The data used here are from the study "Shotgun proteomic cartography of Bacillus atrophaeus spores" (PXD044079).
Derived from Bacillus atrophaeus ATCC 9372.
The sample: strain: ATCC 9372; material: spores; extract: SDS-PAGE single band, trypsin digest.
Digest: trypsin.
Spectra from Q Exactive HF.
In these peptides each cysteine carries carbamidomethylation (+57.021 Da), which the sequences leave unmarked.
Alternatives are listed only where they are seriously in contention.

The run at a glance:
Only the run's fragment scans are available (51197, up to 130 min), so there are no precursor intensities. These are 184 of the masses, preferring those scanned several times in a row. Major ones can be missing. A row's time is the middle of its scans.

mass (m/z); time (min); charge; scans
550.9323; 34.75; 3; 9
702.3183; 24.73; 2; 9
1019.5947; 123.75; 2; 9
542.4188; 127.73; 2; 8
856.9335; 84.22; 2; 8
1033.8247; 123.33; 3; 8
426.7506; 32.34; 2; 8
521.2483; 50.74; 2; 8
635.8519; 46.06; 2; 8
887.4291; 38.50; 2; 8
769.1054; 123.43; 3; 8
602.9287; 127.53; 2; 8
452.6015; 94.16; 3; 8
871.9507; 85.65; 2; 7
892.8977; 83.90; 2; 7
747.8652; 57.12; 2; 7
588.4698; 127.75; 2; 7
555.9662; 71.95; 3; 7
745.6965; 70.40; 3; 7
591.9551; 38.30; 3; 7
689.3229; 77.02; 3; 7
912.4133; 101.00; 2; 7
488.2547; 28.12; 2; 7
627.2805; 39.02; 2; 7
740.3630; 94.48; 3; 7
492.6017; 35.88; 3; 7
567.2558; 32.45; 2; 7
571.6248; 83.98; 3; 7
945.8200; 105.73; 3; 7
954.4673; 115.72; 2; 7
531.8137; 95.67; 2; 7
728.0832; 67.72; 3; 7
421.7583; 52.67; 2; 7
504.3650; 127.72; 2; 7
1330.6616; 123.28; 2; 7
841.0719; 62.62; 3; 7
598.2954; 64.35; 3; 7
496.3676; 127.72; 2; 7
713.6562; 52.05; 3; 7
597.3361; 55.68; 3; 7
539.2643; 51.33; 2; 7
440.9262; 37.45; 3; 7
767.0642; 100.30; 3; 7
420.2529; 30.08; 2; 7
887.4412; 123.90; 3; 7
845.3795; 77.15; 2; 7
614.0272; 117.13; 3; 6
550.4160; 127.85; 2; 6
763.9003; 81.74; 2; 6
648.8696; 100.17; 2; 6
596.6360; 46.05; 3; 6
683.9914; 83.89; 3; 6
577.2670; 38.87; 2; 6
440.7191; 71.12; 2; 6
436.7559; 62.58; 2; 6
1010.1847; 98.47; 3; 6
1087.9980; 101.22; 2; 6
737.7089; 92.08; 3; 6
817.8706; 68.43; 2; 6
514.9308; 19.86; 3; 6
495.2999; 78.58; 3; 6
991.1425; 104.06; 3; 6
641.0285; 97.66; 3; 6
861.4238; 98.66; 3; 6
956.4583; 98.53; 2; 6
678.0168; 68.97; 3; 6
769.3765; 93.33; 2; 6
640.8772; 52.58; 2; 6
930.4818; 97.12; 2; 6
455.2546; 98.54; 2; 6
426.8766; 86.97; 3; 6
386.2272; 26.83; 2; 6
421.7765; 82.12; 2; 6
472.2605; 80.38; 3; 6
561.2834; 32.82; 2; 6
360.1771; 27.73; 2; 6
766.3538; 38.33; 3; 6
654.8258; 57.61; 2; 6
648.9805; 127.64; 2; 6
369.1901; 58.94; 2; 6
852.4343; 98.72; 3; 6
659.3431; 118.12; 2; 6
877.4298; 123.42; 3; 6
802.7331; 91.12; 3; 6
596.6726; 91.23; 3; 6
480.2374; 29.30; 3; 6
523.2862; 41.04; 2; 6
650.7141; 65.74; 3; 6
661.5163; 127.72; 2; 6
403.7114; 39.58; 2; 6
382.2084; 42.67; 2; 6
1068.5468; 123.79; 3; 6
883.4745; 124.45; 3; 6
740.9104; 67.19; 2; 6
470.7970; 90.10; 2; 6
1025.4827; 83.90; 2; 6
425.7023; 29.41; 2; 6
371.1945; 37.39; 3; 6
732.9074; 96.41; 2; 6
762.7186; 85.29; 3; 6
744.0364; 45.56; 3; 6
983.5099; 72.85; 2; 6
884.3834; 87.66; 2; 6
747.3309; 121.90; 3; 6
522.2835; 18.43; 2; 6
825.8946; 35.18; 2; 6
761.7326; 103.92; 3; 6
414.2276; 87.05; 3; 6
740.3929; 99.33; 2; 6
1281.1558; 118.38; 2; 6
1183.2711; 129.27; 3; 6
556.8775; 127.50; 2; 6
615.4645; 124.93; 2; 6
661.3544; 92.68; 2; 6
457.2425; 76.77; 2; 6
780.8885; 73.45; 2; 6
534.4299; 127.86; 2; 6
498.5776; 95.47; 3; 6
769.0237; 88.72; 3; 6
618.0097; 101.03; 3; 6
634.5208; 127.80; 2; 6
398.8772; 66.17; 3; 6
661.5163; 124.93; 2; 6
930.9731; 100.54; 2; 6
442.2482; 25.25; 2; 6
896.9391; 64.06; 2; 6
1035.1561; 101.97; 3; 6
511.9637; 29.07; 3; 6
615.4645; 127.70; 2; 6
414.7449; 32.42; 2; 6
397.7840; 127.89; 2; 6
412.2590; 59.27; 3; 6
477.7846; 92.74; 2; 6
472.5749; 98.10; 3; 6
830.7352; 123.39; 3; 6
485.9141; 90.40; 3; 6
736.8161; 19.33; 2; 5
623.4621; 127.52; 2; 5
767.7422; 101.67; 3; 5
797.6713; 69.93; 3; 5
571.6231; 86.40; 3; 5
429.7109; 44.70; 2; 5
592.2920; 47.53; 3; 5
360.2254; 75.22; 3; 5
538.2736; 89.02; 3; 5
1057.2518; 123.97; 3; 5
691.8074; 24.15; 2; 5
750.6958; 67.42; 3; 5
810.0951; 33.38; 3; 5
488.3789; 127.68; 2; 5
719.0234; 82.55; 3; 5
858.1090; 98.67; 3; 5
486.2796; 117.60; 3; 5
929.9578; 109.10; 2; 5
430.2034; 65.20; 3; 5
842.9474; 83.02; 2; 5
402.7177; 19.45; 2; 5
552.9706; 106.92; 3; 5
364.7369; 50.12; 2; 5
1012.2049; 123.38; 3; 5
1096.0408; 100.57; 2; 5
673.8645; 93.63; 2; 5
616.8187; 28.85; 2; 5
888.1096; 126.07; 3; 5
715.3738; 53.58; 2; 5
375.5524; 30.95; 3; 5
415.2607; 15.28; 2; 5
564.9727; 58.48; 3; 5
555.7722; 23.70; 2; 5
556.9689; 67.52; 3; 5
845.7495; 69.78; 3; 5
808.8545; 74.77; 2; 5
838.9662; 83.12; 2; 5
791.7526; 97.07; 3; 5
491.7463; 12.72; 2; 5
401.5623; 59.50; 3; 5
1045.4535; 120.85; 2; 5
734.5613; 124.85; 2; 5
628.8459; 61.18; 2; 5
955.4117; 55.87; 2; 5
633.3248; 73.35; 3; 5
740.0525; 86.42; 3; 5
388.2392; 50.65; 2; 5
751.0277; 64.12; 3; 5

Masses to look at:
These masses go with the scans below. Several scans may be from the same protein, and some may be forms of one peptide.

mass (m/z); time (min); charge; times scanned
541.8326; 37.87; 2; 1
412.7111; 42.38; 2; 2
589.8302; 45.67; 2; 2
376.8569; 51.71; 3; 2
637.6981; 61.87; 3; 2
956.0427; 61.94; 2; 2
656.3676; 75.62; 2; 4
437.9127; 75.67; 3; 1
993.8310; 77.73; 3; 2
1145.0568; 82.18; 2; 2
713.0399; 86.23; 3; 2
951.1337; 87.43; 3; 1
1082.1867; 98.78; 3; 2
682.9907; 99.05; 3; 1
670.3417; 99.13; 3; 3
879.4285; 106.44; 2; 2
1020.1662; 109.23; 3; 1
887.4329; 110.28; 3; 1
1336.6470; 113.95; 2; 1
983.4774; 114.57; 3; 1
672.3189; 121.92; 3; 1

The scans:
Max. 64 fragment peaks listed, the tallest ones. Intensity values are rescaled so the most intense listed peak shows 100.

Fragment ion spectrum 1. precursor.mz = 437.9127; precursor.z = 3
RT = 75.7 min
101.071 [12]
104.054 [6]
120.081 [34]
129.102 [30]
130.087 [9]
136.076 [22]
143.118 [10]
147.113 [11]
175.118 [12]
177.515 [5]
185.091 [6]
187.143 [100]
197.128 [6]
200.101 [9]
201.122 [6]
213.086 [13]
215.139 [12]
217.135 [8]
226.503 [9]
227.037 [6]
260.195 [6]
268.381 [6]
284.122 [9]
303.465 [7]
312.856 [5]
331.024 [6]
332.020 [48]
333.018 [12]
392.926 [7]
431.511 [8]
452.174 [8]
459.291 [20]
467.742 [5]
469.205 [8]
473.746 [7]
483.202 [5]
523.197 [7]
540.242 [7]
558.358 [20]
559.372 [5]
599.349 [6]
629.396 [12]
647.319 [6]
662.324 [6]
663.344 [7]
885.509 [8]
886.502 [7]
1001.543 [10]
Assignment: TIPDANAAVAQLK - very high
Fragment annotation:
imm(Q)	101.07
y1-H2O	129.10
y1-NH3	130.09
y1	147.11
a2	187.14
b2-H2O	197.13
b2	215.14
y2	260.20
int(PDA)	284.12
y4	459.29
int(PDANA)	469.21
int(PDANAA)	540.24
y5	558.36
y6	629.40
y9	885.51

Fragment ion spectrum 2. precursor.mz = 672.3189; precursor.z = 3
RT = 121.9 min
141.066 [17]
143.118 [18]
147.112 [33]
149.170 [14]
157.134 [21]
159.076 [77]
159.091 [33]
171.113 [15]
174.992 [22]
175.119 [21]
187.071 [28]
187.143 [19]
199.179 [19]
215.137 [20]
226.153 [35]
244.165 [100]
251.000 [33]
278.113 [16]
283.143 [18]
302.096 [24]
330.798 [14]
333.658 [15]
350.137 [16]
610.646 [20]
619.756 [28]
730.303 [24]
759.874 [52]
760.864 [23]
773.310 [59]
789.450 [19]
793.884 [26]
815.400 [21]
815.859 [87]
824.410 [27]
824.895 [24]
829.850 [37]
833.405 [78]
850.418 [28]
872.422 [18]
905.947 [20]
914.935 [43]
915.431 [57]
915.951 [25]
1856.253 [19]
Assignment: not identified

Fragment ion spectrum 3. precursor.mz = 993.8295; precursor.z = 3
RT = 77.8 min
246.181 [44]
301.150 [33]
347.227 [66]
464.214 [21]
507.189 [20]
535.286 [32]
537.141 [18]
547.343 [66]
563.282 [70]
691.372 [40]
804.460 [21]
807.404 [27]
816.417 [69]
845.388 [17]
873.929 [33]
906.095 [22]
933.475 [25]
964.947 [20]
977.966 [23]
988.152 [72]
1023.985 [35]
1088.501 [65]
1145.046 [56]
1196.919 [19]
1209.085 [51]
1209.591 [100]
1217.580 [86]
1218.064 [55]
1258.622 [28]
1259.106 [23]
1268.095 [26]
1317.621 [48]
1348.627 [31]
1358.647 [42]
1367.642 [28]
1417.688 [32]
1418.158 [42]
Assignment: KGDYVKLEANDDYYGGRPYLDTVTVK - high
Fragment annotation:
y2	246.18
b3	301.15
y3	347.23
b4	464.21
a5	535.29
y5	547.34
b5	563.28
b6	691.37
b7	804.46
y14-H2O^2	807.40
y14^2	816.42
y15^2	873.93
precursor-NH3^3	988.15
y18^2	1023.99
y19^2	1088.50
y20^2	1145.05
y21^2	1209.09
y21^2 isotope	1209.59
y22^2	1258.62
b12	1348.63
b24-H2O^2	1358.65
b24^2	1367.64
y25-NH3^2	1417.69

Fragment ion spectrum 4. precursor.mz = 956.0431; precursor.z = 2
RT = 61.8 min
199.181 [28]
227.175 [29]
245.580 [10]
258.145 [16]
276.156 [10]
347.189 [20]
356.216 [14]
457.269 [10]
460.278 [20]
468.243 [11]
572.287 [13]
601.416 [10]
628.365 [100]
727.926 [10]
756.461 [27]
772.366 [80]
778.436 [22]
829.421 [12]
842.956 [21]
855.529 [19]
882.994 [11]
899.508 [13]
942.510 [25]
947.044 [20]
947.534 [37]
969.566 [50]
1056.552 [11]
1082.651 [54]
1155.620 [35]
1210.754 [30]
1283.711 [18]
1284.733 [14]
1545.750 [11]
Assignment: LLETDEKLNVKPALAEK - very high
Fragment annotation:
a2	199.18
b2	227.18
y2-H2O	258.15
y2	276.16
y3	347.19
b3	356.22
b4	457.27
y4	460.28
b5	572.29
y6	628.37
y13^2	727.93
y7	756.46
y14^2	778.44
b7	829.42
y15^2	842.96
y8	855.53
b16^2	882.99
y16^2	899.51
b8	942.51
precursor-H2O^2	947.04
precursor-NH3^2	947.53
y9	969.57
b9	1056.55
y10	1082.65
b10	1155.62
y11	1210.75
b11	1283.71

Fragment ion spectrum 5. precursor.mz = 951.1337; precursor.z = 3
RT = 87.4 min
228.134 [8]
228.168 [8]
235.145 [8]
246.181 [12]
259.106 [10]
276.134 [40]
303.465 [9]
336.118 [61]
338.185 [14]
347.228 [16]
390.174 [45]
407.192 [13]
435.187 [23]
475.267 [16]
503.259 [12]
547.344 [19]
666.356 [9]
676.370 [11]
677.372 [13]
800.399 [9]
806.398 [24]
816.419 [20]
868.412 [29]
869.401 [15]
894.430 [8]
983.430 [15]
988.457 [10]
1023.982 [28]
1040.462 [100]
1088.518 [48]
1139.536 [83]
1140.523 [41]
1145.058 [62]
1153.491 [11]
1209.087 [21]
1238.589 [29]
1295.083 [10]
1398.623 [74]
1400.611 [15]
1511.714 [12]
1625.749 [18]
Relative to scan 3, this peptide measures about 128.09 Da lighter. Shared peaks include scan 3's y2, y3, y5, y14^2, y18^2, y19^2, y20^2 and y21^2. Shifted by that mass: scan 3's b4 to 336.12 (b3 here), b5 to 435.19 (b4 here), b7 to 676.37 (b6 here).
Assignment: GDYVKLEANDDYYGGRPYLDTVTVK - high
Fragment annotation:
y2-H2O	228.17
y2	246.18
b3	336.12
y3	347.23
a4	407.19
b4	435.19
y5	547.34
b6	676.37
y14^2	816.42
y17^2	988.46
y18^2	1023.98
y19^2	1088.52
y20^2	1145.06
y21^2	1209.09
b23-NH3^2	1295.08

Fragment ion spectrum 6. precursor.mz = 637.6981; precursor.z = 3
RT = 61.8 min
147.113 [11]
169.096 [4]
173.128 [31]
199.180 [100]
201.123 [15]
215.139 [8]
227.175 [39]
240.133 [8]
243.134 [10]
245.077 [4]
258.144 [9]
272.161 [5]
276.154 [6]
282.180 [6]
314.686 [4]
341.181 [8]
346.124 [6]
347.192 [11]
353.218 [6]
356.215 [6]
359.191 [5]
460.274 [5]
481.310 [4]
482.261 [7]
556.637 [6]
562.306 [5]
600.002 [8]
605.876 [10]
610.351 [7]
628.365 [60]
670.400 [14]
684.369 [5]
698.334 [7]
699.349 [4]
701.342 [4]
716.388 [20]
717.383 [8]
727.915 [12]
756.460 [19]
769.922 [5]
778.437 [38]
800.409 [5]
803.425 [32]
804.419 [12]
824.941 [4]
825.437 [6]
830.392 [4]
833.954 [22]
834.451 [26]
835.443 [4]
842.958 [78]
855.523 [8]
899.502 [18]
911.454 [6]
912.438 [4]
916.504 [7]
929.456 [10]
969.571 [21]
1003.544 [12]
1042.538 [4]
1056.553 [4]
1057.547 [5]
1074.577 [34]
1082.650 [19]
The same neutral mass as scan 4, at another charge and at about the same time. Shared peaks include scan 4's y7, y8, y9, y10, y13^2, y14^2, y15^2 and y16^2.
Assignment: LLETDEKLNVKPALAEK - very high
Fragment annotation:
y1	147.11
int(PA)	169.10
a2	199.18
int(LE-CO)	215.14
b2	227.18
int(LE)	243.13
int(DE)	245.08
y2-H2O	258.14
y2	276.15
int(PAL)	282.18
y6^2	314.69
int(ETD)	346.12
y3	347.19
int(PALA)	353.22
b3	356.22
y4	460.27
int(PALAE)	482.26
y15^3	562.31
y16^3	600.00
y11^2	605.88
y6-H2O	610.35
y6	628.37
y12^2	670.40
b6	701.34
y13^2	727.92
y7	756.46
y14-NH3^2	769.92
y14^2	778.44
y15-H2O^2	833.95
y15-NH3^2	834.45
y15^2	842.96
y8	855.52
y16^2	899.50
y9	969.57
b9	1056.55
y10	1082.65
Probably co-isolated: TVASISPETTIR (2+, m/z 637.85): b2 201.12, b3 272.16, b4 359.19, y6 716.39, y7 803.43, y8 916.50, y9 1003.54, y10 1074.58

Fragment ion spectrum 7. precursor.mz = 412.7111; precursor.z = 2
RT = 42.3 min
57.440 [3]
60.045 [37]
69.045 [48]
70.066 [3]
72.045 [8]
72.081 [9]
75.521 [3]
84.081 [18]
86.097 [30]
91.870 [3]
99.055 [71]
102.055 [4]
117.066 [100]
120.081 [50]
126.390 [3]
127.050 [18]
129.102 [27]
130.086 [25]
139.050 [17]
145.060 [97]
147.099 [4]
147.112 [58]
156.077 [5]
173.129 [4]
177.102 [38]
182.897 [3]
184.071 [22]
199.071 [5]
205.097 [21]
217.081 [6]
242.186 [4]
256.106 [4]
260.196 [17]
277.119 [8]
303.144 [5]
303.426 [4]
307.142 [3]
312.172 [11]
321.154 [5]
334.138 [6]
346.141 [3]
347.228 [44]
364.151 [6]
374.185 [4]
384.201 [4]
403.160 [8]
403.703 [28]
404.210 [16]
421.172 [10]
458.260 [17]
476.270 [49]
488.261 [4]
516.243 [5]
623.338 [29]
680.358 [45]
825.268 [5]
Assignment: GSGFESLK - very high
Fragment annotation:
imm(S)	60.05
imm(K-NH3)	84.08
imm(L/I)	86.10
imm(E)	102.06
a2	117.07
imm(F)	120.08
b2-H2O	127.05
y1-H2O	129.10
y1-NH3	130.09
b2	145.06
y1	147.11
int(GF-CO)	177.10
b3-H2O	184.07
int(ES-H2O)	199.07
int(GF)	205.10
int(ES)	217.08
y2-H2O	242.19
y2	260.20
int(FE)	277.12
y5^2	312.17
int(GFE)	334.14
int(FES-H2O)	346.14
y3	347.23
int(FES)	364.15
y7^2	384.20
precursor-H2O^2	403.70
int(SGFE)	421.17
y4-H2O	458.26
y4	476.27
y5	623.34
y6	680.36

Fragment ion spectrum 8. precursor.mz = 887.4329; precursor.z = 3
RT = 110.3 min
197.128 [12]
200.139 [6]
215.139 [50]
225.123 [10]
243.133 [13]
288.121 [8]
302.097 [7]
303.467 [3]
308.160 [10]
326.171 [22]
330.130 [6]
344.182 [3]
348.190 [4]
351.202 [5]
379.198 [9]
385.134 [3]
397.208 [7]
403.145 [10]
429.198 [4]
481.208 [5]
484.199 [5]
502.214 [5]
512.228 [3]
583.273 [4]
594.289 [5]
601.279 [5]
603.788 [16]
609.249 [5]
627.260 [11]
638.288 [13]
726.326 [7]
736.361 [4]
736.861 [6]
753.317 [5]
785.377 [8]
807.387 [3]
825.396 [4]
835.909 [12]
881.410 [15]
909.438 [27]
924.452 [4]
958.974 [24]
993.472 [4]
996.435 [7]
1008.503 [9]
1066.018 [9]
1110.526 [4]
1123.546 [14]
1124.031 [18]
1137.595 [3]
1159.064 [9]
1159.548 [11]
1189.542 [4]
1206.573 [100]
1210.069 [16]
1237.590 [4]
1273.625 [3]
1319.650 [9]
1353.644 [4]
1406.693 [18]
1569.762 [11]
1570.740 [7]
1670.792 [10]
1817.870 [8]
Assignment: ELTADDVVFTYSIPLDKDYNGER - very high
Fragment annotation:
a2	215.14
b2-H2O	225.12
b2	243.13
int(TAD)	288.12
int(ADD)	302.10
b3-H2O	326.17
int(DDV)	330.13
b3	344.18
int(VFT)	348.19
b4-H2O	397.21
int(TADD)	403.15
int(DDVV)	429.20
b5-H2O	512.23
y10^2	603.79
b6-H2O	627.26
y5	638.29
b7-H2O	726.33
y6	753.32
y13^2	785.38
b8-H2O	825.40
y14^2	835.91
y7	881.41
y15^2	909.44
y16^2	958.97
y8	996.44
y17^2	1008.50
y18^2	1066.02
y19^2	1123.55
y20^2	1159.06
y10-NH3	1189.54
y10	1206.57
y11	1319.65
y12	1406.69
y13	1569.76
y14	1670.79
y15	1817.87

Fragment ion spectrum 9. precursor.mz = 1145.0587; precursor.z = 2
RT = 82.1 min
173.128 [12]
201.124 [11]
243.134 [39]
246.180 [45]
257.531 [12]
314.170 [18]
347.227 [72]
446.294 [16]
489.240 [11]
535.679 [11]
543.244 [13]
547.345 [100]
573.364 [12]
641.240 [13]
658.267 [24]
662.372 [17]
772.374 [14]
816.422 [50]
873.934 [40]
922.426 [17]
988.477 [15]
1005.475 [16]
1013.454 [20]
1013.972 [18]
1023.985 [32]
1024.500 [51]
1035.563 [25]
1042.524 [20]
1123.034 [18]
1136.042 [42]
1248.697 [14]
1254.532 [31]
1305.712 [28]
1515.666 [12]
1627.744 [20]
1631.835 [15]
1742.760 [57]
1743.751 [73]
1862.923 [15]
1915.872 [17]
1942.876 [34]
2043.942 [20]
Relative to scan 5, the neutral mass is about 562.28 Da lighter. Recurring here: that scan's y2, y3, y5, y14^2, y17^2 and y18^2.
Assignment: LEANDDYYGGRPYLDTVTVK - very high
Fragment annotation:
int(TV-CO)	173.13
int(TV)	201.12
b2	243.13
y2	246.18
b3	314.17
y3	347.23
y4	446.29
b5	543.24
y5	547.35
b6-NH3	641.24
b6	658.27
y6	662.37
y14^2	816.42
y15^2	873.93
y17^2	988.48
b18-H2O^2	1013.45
y18^2	1023.99
y9	1035.56
precursor-H2O^2	1136.04
y11	1248.70
b11	1254.53
y12	1305.71
b14	1627.74
y14	1631.84
b15	1742.76
b15 isotope	1743.75
b17	1942.88
b18	2043.94

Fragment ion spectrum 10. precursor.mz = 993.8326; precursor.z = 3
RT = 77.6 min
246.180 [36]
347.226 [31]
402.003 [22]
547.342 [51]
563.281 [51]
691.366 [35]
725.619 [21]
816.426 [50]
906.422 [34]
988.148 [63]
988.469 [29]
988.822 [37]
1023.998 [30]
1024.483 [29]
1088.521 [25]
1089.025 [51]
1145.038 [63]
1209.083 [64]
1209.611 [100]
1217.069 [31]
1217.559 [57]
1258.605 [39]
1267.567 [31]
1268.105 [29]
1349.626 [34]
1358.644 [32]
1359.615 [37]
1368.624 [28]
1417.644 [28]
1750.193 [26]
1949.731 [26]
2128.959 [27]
Same precursor as scan 3 and at about the same time. The peaks in common include that scan's y2, y3, y5, y14^2, y18^2, y19^2, y20^2 and y21^2.
Assignment: KGDYVKLEANDDYYGGRPYLDTVTVK - high
Fragment annotation:
y2	246.18
y3	347.23
y5	547.34
b5	563.28
b6	691.37
y14^2	816.43
precursor-NH3^3	988.15
y17^2	988.47
y18^2	1024.00
y19^2	1088.52
y19^2 isotope	1089.03
y20^2	1145.04
y21^2	1209.08
b21^2	1217.07
b22-H2O^2	1258.61
b24-H2O^2	1358.64

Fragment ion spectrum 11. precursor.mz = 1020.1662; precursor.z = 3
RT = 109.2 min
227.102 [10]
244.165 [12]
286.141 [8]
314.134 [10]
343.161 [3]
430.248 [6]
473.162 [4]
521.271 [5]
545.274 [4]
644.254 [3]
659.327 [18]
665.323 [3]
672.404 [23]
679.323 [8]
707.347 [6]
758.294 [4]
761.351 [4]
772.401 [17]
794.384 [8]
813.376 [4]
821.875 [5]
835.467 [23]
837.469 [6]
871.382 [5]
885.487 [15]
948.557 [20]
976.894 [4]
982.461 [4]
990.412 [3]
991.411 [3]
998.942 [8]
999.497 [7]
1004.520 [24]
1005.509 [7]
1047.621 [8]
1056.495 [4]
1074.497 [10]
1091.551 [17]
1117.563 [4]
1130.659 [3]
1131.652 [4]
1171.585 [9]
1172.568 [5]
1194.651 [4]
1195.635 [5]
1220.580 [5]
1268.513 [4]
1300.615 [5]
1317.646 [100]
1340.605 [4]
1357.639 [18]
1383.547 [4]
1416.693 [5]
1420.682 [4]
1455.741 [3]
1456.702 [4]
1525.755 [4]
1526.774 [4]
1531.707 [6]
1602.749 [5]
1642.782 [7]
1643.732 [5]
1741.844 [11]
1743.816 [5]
Assignment: KAMVDQVLNGDGEVADVPESPLSWNYPK - very high
Fragment annotation:
int(PE)	227.10
y2	244.17
int(GEV)	286.14
int(PES)	314.13
int(VDQ)	343.16
b4	430.25
y4	521.27
b5	545.27
y11^2	659.33
b13^2	679.32
y5	707.35
b7	772.40
y6	794.38
b16-NH3^2	813.38
b8	885.49
y8	1004.52
y9	1091.55
b11	1171.59
y10	1220.58
y11-NH3	1300.62
y11	1317.65
b13-NH3	1340.61
b13	1357.64
y12	1416.69
b14	1456.70
b16	1642.78
b17	1741.84

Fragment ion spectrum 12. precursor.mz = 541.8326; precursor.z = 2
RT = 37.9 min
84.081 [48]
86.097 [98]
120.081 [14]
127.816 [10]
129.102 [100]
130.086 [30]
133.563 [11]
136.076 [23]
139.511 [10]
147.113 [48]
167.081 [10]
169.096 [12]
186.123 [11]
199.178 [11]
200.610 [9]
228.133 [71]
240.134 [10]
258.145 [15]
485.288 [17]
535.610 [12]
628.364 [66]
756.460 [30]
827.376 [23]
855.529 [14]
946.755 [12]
Against scan 4, this peptide measures about 828.42 Da lighter. Shared peaks include scan 4's y6, y7 and y8. Shifted by that mass, divided by the ion's charge: that scan's b9 to 228.13 (b2 here), y16^2 to 485.29 (y9^2 here).
Assignment: LNVKPALAEK - very high
Fragment annotation:
imm(K-NH3)	84.08
imm(L/I)	86.10
y1-H2O	129.10
y1-NH3	130.09
y1	147.11
int(PA)	169.10
b2	228.13
y2-H2O	258.15
y9^2	485.29
y6	628.36
y7	756.46
y8	855.53

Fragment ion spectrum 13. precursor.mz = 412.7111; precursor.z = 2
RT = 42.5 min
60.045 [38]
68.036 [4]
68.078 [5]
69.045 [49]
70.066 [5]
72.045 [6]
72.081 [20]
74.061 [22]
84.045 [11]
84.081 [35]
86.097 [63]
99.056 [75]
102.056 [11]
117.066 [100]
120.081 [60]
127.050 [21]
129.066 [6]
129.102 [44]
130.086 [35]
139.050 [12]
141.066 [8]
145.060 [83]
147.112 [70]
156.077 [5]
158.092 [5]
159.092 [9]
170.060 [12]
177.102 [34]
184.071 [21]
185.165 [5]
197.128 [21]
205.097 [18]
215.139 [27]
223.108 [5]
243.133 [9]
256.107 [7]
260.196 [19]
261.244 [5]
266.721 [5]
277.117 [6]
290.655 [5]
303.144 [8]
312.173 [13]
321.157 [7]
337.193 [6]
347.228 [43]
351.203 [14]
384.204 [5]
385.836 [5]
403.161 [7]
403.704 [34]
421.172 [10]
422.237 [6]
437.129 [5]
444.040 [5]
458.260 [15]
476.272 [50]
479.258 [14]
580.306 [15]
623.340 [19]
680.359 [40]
Same precursor as scan 7 and at about the same time. The peaks in common include that scan's b2, y1, y2, y3, y4, y5, y5^2 and y6.
Assignment: GSGFESLK - very high
Fragment annotation:
imm(S)	60.05
imm(E-H2O)	84.05
imm(K-NH3)	84.08
imm(L/I)	86.10
imm(E)	102.06
a2	117.07
imm(F)	120.08
b2-H2O	127.05
y1-H2O	129.10
y1-NH3	130.09
b2	145.06
y1	147.11
int(GF-CO)	177.10
b3-H2O	184.07
int(GF)	205.10
y2	260.20
int(FE)	277.12
y5^2	312.17
y3	347.23
precursor-H2O^2	403.70
int(SGFE)	421.17
y4-H2O	458.26
y4	476.27
y5	623.34
y6	680.36
Probably co-isolated: ELTGAGFK (2+, m/z 411.72): b2 243.13, y3 351.20, y4 422.24, y5 479.26, y6 580.31

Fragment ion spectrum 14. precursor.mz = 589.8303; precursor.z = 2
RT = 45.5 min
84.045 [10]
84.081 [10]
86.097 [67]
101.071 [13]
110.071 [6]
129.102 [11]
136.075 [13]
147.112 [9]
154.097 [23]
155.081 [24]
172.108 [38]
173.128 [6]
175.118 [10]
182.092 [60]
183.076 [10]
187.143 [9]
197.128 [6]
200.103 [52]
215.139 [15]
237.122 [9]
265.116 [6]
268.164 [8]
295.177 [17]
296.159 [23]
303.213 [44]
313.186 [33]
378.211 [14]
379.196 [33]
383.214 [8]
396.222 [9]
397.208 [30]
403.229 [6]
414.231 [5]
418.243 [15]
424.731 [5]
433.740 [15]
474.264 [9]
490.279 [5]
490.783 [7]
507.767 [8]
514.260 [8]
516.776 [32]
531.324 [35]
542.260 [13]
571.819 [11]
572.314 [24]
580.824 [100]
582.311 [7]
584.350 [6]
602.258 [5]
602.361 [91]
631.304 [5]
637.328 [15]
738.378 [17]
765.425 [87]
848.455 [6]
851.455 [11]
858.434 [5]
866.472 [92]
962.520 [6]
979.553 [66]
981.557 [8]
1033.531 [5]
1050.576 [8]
Assignment: QALTYALDRK - very high
Fragment annotation:
imm(Q-NH3)	84.05
imm(K-NH3)	84.08
imm(L/I)	86.10
a1	101.07
y1-H2O	129.10
imm(Y)	136.08
y1	147.11
a2	172.11
b2-H2O	182.09
b2-NH3	183.08
int(LT-CO)	187.14
int(LT-H2O)	197.13
b2	200.10
int(LT)	215.14
int(TY-CO)	237.12
int(TY)	265.12
b3-H2O	295.18
b3-NH3	296.16
y2	303.21
b3	313.19
y6^2	383.21
b4-H2O	396.22
b4-NH3	397.21
b4	414.23
y3	418.24
y7-H2O^2	424.73
y7^2	433.74
y8^2	490.28
b9-H2O^2	507.77
b9^2	516.78
y4	531.32
precursor-H2O^2	580.82
y5-H2O	584.35
y5	602.36
b6-NH3	631.30
y6	765.43
y7-H2O	848.46
b8-H2O	858.43
y7	866.47
y8-NH3	962.52
y8	979.55

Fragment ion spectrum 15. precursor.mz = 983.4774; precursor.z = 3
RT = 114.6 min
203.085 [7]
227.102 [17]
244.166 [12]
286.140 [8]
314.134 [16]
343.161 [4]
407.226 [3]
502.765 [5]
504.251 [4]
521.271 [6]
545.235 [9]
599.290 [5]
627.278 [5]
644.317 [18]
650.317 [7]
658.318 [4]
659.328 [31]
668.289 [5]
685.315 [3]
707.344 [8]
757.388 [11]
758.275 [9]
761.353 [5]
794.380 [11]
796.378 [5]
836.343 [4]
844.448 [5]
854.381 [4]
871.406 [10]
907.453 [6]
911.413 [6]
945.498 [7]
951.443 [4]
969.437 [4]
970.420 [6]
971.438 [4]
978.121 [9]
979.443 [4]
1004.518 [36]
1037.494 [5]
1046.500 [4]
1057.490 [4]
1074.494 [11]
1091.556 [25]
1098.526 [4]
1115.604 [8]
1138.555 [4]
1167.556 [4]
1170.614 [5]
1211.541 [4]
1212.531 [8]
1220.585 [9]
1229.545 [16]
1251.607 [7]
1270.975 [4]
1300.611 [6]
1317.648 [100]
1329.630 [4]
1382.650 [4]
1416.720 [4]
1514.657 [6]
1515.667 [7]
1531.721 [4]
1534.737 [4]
Assignment: AM(+15.99)VDQVLNGDGEVADVPESPLSWNYPK at M+2 - low; else AMVDQVLNGDGEVADVP(+15.99)ESPLSWNYPK at M+2 - very low; else AM(+15.99)VDQVLN(+0.98)GDGEVADVPESPLSWNYPK at M+1 - very low
Fragment annotation (top candidate):
int(PE)	227.10
y2	244.17
int(GEV)	286.14
int(PES)	314.13
int(VDQ)	343.16
y3	407.23
y8^2	502.77
y4-NH3	504.25
y4	521.27
y11-H2O^2	650.32
y11^2	659.33
y5	707.34
y6	794.38
y7	907.45
y8	1004.52
y9	1091.56
y10	1220.59
y11-NH3	1300.61
y11	1317.65
y12	1416.72
y13	1531.72

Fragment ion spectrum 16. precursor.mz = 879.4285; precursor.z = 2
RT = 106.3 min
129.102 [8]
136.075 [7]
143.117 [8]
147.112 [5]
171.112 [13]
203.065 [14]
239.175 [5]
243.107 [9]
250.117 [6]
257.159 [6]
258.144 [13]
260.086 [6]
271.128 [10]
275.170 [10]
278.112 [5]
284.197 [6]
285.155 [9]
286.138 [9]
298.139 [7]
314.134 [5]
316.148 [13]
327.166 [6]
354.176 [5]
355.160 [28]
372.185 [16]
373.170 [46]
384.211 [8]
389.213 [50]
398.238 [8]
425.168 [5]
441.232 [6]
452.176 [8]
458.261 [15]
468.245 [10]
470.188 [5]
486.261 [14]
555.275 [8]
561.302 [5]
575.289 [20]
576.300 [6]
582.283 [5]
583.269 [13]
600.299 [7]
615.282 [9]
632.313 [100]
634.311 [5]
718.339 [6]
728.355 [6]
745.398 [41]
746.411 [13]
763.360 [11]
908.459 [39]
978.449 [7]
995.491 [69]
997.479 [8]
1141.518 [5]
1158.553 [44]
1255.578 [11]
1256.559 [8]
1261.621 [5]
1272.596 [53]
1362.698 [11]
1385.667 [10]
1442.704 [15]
Assignment: SDLGLNYSYIGWNQK - very high
Fragment annotation:
y1-H2O	129.10
imm(Y)	136.08
int(LG-CO)	143.12
y1	147.11
int(LG)	171.11
b2	203.07
int(NQ)	243.11
int(NY-CO)	250.12
y2-H2O	257.16
y2-NH3	258.14
y2	275.17
int(NY)	278.11
int(LGL)	284.20
int(GLN)	285.16
int(DLG)	286.14
b3-H2O	298.14
b3	316.15
b4-H2O	355.16
y3-NH3	372.19
b4	373.17
y3	389.21
int(LGLN)	398.24
b5-H2O	468.25
y4	575.29
b6-H2O	582.28
b6-NH3	583.27
b6	600.30
y5-NH3	615.28
y5	632.31
y6	745.40
b7	763.36
y7	908.46
y8	995.49
y9-NH3	1141.52
y9	1158.55
y10-NH3	1255.58
y10	1272.60
y11	1385.67
y12	1442.70

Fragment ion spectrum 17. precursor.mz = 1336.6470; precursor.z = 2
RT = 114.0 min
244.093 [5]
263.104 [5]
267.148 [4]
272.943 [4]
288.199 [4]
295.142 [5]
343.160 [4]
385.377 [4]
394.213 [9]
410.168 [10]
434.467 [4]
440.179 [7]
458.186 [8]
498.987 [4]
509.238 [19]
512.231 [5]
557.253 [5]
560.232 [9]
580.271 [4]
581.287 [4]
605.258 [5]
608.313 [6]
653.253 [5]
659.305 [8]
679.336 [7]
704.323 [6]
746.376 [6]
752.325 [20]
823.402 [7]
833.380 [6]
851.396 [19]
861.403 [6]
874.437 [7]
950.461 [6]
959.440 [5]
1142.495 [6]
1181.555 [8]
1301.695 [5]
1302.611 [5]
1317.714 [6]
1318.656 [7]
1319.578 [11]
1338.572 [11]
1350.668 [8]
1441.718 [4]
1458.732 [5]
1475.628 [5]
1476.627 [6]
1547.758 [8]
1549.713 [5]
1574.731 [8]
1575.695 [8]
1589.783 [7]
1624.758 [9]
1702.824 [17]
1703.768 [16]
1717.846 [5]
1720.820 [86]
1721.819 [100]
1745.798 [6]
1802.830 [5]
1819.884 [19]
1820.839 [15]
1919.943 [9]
Assignment: AGDVDFFVVPGTDFETVQTFDHVK at M+2 - high
Fragment annotation:
b3	244.09
b4	343.16
int(FFV)	394.21
int(DFF)	410.17
b5-H2O	440.18
b5	458.19
int(VDFF)	509.24
b6	605.26
y6	746.38
b7	752.33
a8	823.40
b8-H2O	833.38
b8	851.40
y7	874.44
b9	950.46
b13-H2O	1302.61
y11	1350.67
y13-NH3	1549.71
y15-H2O	1702.82
y15-NH3	1703.77
y15	1720.82
y15 isotope	1721.82
y16-NH3	1802.83
y16	1819.88

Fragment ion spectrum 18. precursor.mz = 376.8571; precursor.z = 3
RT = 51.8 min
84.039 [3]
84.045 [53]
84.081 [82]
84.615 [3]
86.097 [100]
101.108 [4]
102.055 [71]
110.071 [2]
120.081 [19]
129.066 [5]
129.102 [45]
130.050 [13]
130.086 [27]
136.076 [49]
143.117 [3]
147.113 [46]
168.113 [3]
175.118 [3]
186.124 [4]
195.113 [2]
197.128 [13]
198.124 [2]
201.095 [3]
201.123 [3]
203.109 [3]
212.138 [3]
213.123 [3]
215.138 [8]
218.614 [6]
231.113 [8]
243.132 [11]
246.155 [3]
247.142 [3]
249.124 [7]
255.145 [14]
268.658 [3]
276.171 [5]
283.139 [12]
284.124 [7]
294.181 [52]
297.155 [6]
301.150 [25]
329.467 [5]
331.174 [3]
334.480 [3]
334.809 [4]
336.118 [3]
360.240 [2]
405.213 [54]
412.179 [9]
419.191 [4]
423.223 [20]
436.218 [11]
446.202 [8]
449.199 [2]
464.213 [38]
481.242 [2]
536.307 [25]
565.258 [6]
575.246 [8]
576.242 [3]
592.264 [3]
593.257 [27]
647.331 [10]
Assignment: KGDYEIEFK - very high
Fragment annotation:
imm(E-H2O)	84.05
imm(K-NH3)	84.08
imm(L/I)	86.10
a1	101.11
imm(E)	102.06
imm(F)	120.08
y1-H2O	129.10
y1-NH3	130.09
imm(Y)	136.08
y1	147.11
b2-H2O	168.11
b2	186.12
y3-H2O^2	203.11
int(EI-CO)	215.14
int(EI)	243.13
y4^2	268.66
y2-H2O	276.17
b3-H2O	283.14
b3-NH3	284.12
y2	294.18
b3	301.15
int(GDY)	336.12
y3-H2O	405.21
y3	423.22
a4	436.22
b4-H2O	446.20
b4	464.21
y4	536.31
a5	565.26
b5-H2O	575.25
b5	593.26

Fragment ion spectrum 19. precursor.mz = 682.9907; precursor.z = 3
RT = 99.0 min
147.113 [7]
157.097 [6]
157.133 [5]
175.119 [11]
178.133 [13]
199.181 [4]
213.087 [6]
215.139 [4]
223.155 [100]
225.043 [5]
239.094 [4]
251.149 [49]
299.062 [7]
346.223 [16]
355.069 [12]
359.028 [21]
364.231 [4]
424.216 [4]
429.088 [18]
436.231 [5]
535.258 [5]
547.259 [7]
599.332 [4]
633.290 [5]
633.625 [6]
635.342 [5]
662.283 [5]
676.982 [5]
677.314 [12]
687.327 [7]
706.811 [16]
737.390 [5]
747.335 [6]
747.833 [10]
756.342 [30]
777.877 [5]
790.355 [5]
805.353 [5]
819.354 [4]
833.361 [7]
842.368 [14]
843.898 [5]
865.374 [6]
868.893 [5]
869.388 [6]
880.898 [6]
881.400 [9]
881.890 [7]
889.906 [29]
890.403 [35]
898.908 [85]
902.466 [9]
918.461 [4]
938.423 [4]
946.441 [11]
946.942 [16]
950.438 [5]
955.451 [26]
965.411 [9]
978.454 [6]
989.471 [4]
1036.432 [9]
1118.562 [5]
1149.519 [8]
Assignment: HILGDVPVAELGENEFNR with a calcium ion in place of two protons (+37.947 Da); the site is not settled - high
Fragment annotation:
y1	175.12
a2	223.16
b2	251.15
b3-H2O	346.22
b3	364.23
y3	436.23
b10^2	535.26
y4-H2O	547.26
b6	635.34
y5-NH3	662.28
precursor-H2O^3	676.98
precursor-NH3^3	677.31
y12^2	706.81
y13-H2O^2	747.34
y13-NH3^2	747.83
y13^2	756.34
y6-H2O	790.36
y14-NH3^2	805.35
y15-H2O^2	833.36
y15^2	842.37
y7	865.37
y16-H2O^2	889.91
y16-NH3^2	890.40
y16^2	898.91
y17-H2O^2	946.44
y17-NH3^2	946.94
y17^2	955.45
y8	978.45

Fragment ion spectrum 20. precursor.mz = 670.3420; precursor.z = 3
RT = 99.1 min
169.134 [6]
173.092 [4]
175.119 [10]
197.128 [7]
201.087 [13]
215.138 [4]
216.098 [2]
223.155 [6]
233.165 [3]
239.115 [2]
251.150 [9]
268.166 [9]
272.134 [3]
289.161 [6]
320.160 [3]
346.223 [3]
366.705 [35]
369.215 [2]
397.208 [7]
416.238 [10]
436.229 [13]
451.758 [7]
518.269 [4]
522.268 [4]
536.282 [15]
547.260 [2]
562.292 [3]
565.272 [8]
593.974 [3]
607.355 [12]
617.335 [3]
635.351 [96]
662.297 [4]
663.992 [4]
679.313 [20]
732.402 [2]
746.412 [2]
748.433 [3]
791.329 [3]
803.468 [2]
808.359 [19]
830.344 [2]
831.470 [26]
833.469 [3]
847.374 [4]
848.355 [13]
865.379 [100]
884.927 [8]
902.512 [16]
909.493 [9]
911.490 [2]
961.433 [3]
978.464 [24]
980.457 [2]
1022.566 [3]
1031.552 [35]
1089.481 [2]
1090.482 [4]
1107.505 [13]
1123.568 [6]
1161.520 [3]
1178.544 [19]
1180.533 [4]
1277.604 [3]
Compared with scan 19, this peptide measures about 37.95 Da lighter. Recurring here: scan 19's b2, b6, y1, y3, y7 and y8.
Assignment: HILGDVPVAELGENEFNR - very high
Fragment annotation:
int(VP-CO)	169.13
int(AE-CO)	173.09
y1	175.12
int(VP)	197.13
int(AE)	201.09
a2	223.16
b2	251.15
int(PVA)	268.17
y2-NH3	272.13
y2	289.16
b3-H2O	346.22
b7^2	366.71
int(PVAE)	397.21
b8^2	416.24
y3	436.23
b9^2	451.76
b5-H2O	518.27
b5	536.28
y4-H2O	547.26
y4	565.27
a6	607.36
b6-H2O	617.34
b6	635.35
y5	679.31
b7	732.40
y6-NH3	791.33
y6	808.36
b8	831.47
y7-H2O	847.37
y7-NH3	848.36
y7	865.38
b9	902.51
y8-NH3	961.43
y8	978.46
b10	1031.55
y9-NH3	1090.48
y9	1107.51
y10-NH3	1161.52
y10	1178.54
y11	1277.60

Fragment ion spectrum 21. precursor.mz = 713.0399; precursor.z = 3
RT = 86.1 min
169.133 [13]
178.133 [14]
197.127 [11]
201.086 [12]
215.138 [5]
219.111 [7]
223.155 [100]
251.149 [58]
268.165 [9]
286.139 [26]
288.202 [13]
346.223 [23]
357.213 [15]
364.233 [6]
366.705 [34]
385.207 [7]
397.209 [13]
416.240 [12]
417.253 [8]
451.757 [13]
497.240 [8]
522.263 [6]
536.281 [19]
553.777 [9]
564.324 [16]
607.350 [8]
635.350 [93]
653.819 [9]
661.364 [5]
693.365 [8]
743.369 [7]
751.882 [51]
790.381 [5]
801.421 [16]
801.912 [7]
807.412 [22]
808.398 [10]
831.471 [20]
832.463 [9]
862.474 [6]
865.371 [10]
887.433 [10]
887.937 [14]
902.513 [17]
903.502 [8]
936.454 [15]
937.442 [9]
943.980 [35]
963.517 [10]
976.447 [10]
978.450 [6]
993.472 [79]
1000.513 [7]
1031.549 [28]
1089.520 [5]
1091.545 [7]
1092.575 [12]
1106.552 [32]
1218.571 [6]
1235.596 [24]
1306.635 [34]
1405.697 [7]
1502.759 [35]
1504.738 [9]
Compared with scan 20, the neutral mass is about 128.09 Da heavier. The peaks in common include scan 20's b5, b6, b7^2, b8, b8^2, b9, b9^2 and b10. Shifted by that mass: that scan's y2 to 417.25 (y3 here), y3 to 564.32 (y4 here), y4 to 693.37 (y5 here), y5 to 807.41 (y6 here), y6 to 936.45 (y7 here).
Assignment: HILGDVPVAELGENEFNRK - very high
Fragment annotation:
int(VP-CO)	169.13
int(VP)	197.13
int(AE)	201.09
a2	223.16
b2	251.15
int(PVA)	268.17
int(LGD)	286.14
b3-H2O	346.22
b3	364.23
b7^2	366.71
int(LGDV)	385.21
int(PVAE)	397.21
b8^2	416.24
y3	417.25
b9^2	451.76
y8^2	497.24
b5	536.28
y9^2	553.78
y4	564.32
a6	607.35
b6	635.35
y11^2	653.82
y5	693.37
y13-NH3^2	743.37
y13^2	751.88
y6-NH3	790.38
y14^2	801.42
y6	807.41
b8	831.47
y16^2	887.43
y16^2 isotope	887.94
b9	902.51
y7	936.45
y17^2	943.98
y8-NH3	976.45
y8	993.47
y18^2	1000.51
b10	1031.55
y9-NH3	1089.52
y9	1106.55
y10-NH3	1218.57
y10	1235.60
y11	1306.64
y12	1405.70
y13	1502.76

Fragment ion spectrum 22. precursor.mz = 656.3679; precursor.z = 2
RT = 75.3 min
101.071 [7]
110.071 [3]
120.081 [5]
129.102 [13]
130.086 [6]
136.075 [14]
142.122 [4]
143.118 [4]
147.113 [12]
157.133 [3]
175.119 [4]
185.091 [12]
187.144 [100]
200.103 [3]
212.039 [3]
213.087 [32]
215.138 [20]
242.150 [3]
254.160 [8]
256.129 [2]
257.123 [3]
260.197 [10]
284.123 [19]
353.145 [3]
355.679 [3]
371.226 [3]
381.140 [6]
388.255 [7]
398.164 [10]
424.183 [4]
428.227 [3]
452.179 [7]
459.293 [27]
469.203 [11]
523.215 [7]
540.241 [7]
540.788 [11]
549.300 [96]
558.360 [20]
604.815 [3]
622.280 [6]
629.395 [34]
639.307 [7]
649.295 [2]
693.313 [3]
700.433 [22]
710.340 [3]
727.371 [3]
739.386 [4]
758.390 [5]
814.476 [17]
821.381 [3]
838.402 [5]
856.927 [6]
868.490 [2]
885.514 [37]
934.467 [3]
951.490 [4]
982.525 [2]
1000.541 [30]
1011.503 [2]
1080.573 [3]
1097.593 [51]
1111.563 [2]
Same neutral mass as scan 1, in a different charge state and at about the same time. Recurring here: that scan's b2, y1, y2, y4, y5, y6 and y9.
Assignment: TIPDANAAVAQLK - very high
Fragment annotation:
imm(Q)	101.07
y1-H2O	129.10
y1-NH3	130.09
y1	147.11
int(PD-CO)	185.09
a2	187.14
int(AQ)	200.10
int(PD)	213.09
b2	215.14
int(QL)	242.15
int(ANA)	257.12
y2	260.20
int(PDA)	284.12
y3-NH3	371.23
y3	388.26
int(PDAN)	398.16
y4	459.29
int(PDANA)	469.20
int(PDANAA)	540.24
y11-NH3^2	540.79
y11^2	549.30
y5	558.36
y6	629.40
y7	700.43
y8	814.48
y9-NH3	868.49
y9	885.51
y10-H2O	982.53
y10	1000.54
y11-NH3	1080.57
y11	1097.59

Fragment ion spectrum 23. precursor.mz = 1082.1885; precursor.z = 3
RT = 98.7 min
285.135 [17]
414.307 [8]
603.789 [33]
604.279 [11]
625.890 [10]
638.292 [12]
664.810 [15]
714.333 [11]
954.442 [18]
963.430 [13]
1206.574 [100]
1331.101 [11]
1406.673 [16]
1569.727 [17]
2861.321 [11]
Relative to scan 8, this peptide measures about 584.27 Da heavier. Shared peaks include scan 8's y5, y10, y10^2 and y12.
Assignment: FHDGKELTADDVVFTYSIPLDKDYNGER - high
Fragment annotation:
b2	285.14
y10^2	603.79
y5	638.29
b12^2	664.81
b6	714.33
b17-H2O^2	954.44
y10	1206.57
y12	1406.67
y13	1569.73

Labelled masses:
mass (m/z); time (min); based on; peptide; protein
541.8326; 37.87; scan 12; LNVKPALAEK; AppA (A0ABM5LVI0)
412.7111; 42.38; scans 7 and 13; GSGFESLK; AppA (A0ABM5LVI0)
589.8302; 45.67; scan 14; QALTYALDRK; AppA (A0ABM5LVI0)
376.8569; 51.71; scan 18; KGDYEIEFK; AppA (A0ABM5LVI0)
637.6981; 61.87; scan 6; LLETDEKLNVKPALAEK; AppA (A0ABM5LVI0)
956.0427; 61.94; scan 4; LLETDEKLNVKPALAEK; AppA (A0ABM5LVI0)
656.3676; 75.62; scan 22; TIPDANAAVAQLK; AppA (A0ABM5LVI0)
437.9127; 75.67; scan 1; TIPDANAAVAQLK; AppA (A0ABM5LVI0)
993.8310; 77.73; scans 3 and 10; KGDYVKLEANDDYYGGRPYLDTVTVK; AppA (A0ABM5LVI0)
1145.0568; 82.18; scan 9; LEANDDYYGGRPYLDTVTVK; AppA (A0ABM5LVI0)
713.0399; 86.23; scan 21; HILGDVPVAELGENEFNRK; AppA (A0ABM5LVI0)
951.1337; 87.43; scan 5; GDYVKLEANDDYYGGRPYLDTVTVK; AppA (A0ABM5LVI0)
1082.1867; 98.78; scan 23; FHDGKELTADDVVFTYSIPLDKDYNGER; AppA (A0ABM5LVI0)
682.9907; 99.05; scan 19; HILGDVPVAELGENEFNR + a calcium ion in place of two protons (+37.947 Da) (site open); AppA (A0ABM5LVI0)
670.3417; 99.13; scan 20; HILGDVPVAELGENEFNR; AppA (A0ABM5LVI0)
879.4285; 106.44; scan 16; SDLGLNYSYIGWNQK; AppA (A0ABM5LVI0)
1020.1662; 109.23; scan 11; KAMVDQVLNGDGEVADVPESPLSWNYPK; AppA (A0ABM5LVI0)
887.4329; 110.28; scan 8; ELTADDVVFTYSIPLDKDYNGER; AppA (A0ABM5LVI0)
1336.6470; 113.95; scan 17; AGDVDFFVVPGTDFETVQTFDHVK at M+2; AppA (A0ABM5LVI0)
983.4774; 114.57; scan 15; AM(+15.99)VDQVLNGDGEVADVPESPLSWNYPK at M+2 (modification uncertain); AppA (A0ABM5LVI0)
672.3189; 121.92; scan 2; not assigned; -

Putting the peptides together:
- Scans 1, 3, 4, 5, 6, 7, 8, 9, 10, 11, 12, 13, 14, 15, 16, 17, 18, 19, 20, 21, 22 and 23: 17 peptides of AppA (BATR1942_03325, A0ABM5LVI0). These scans cover residues 78-94, 114-149, 154-162, 184-202, 217-279, 282-296 and 307-343 of its 541 residues.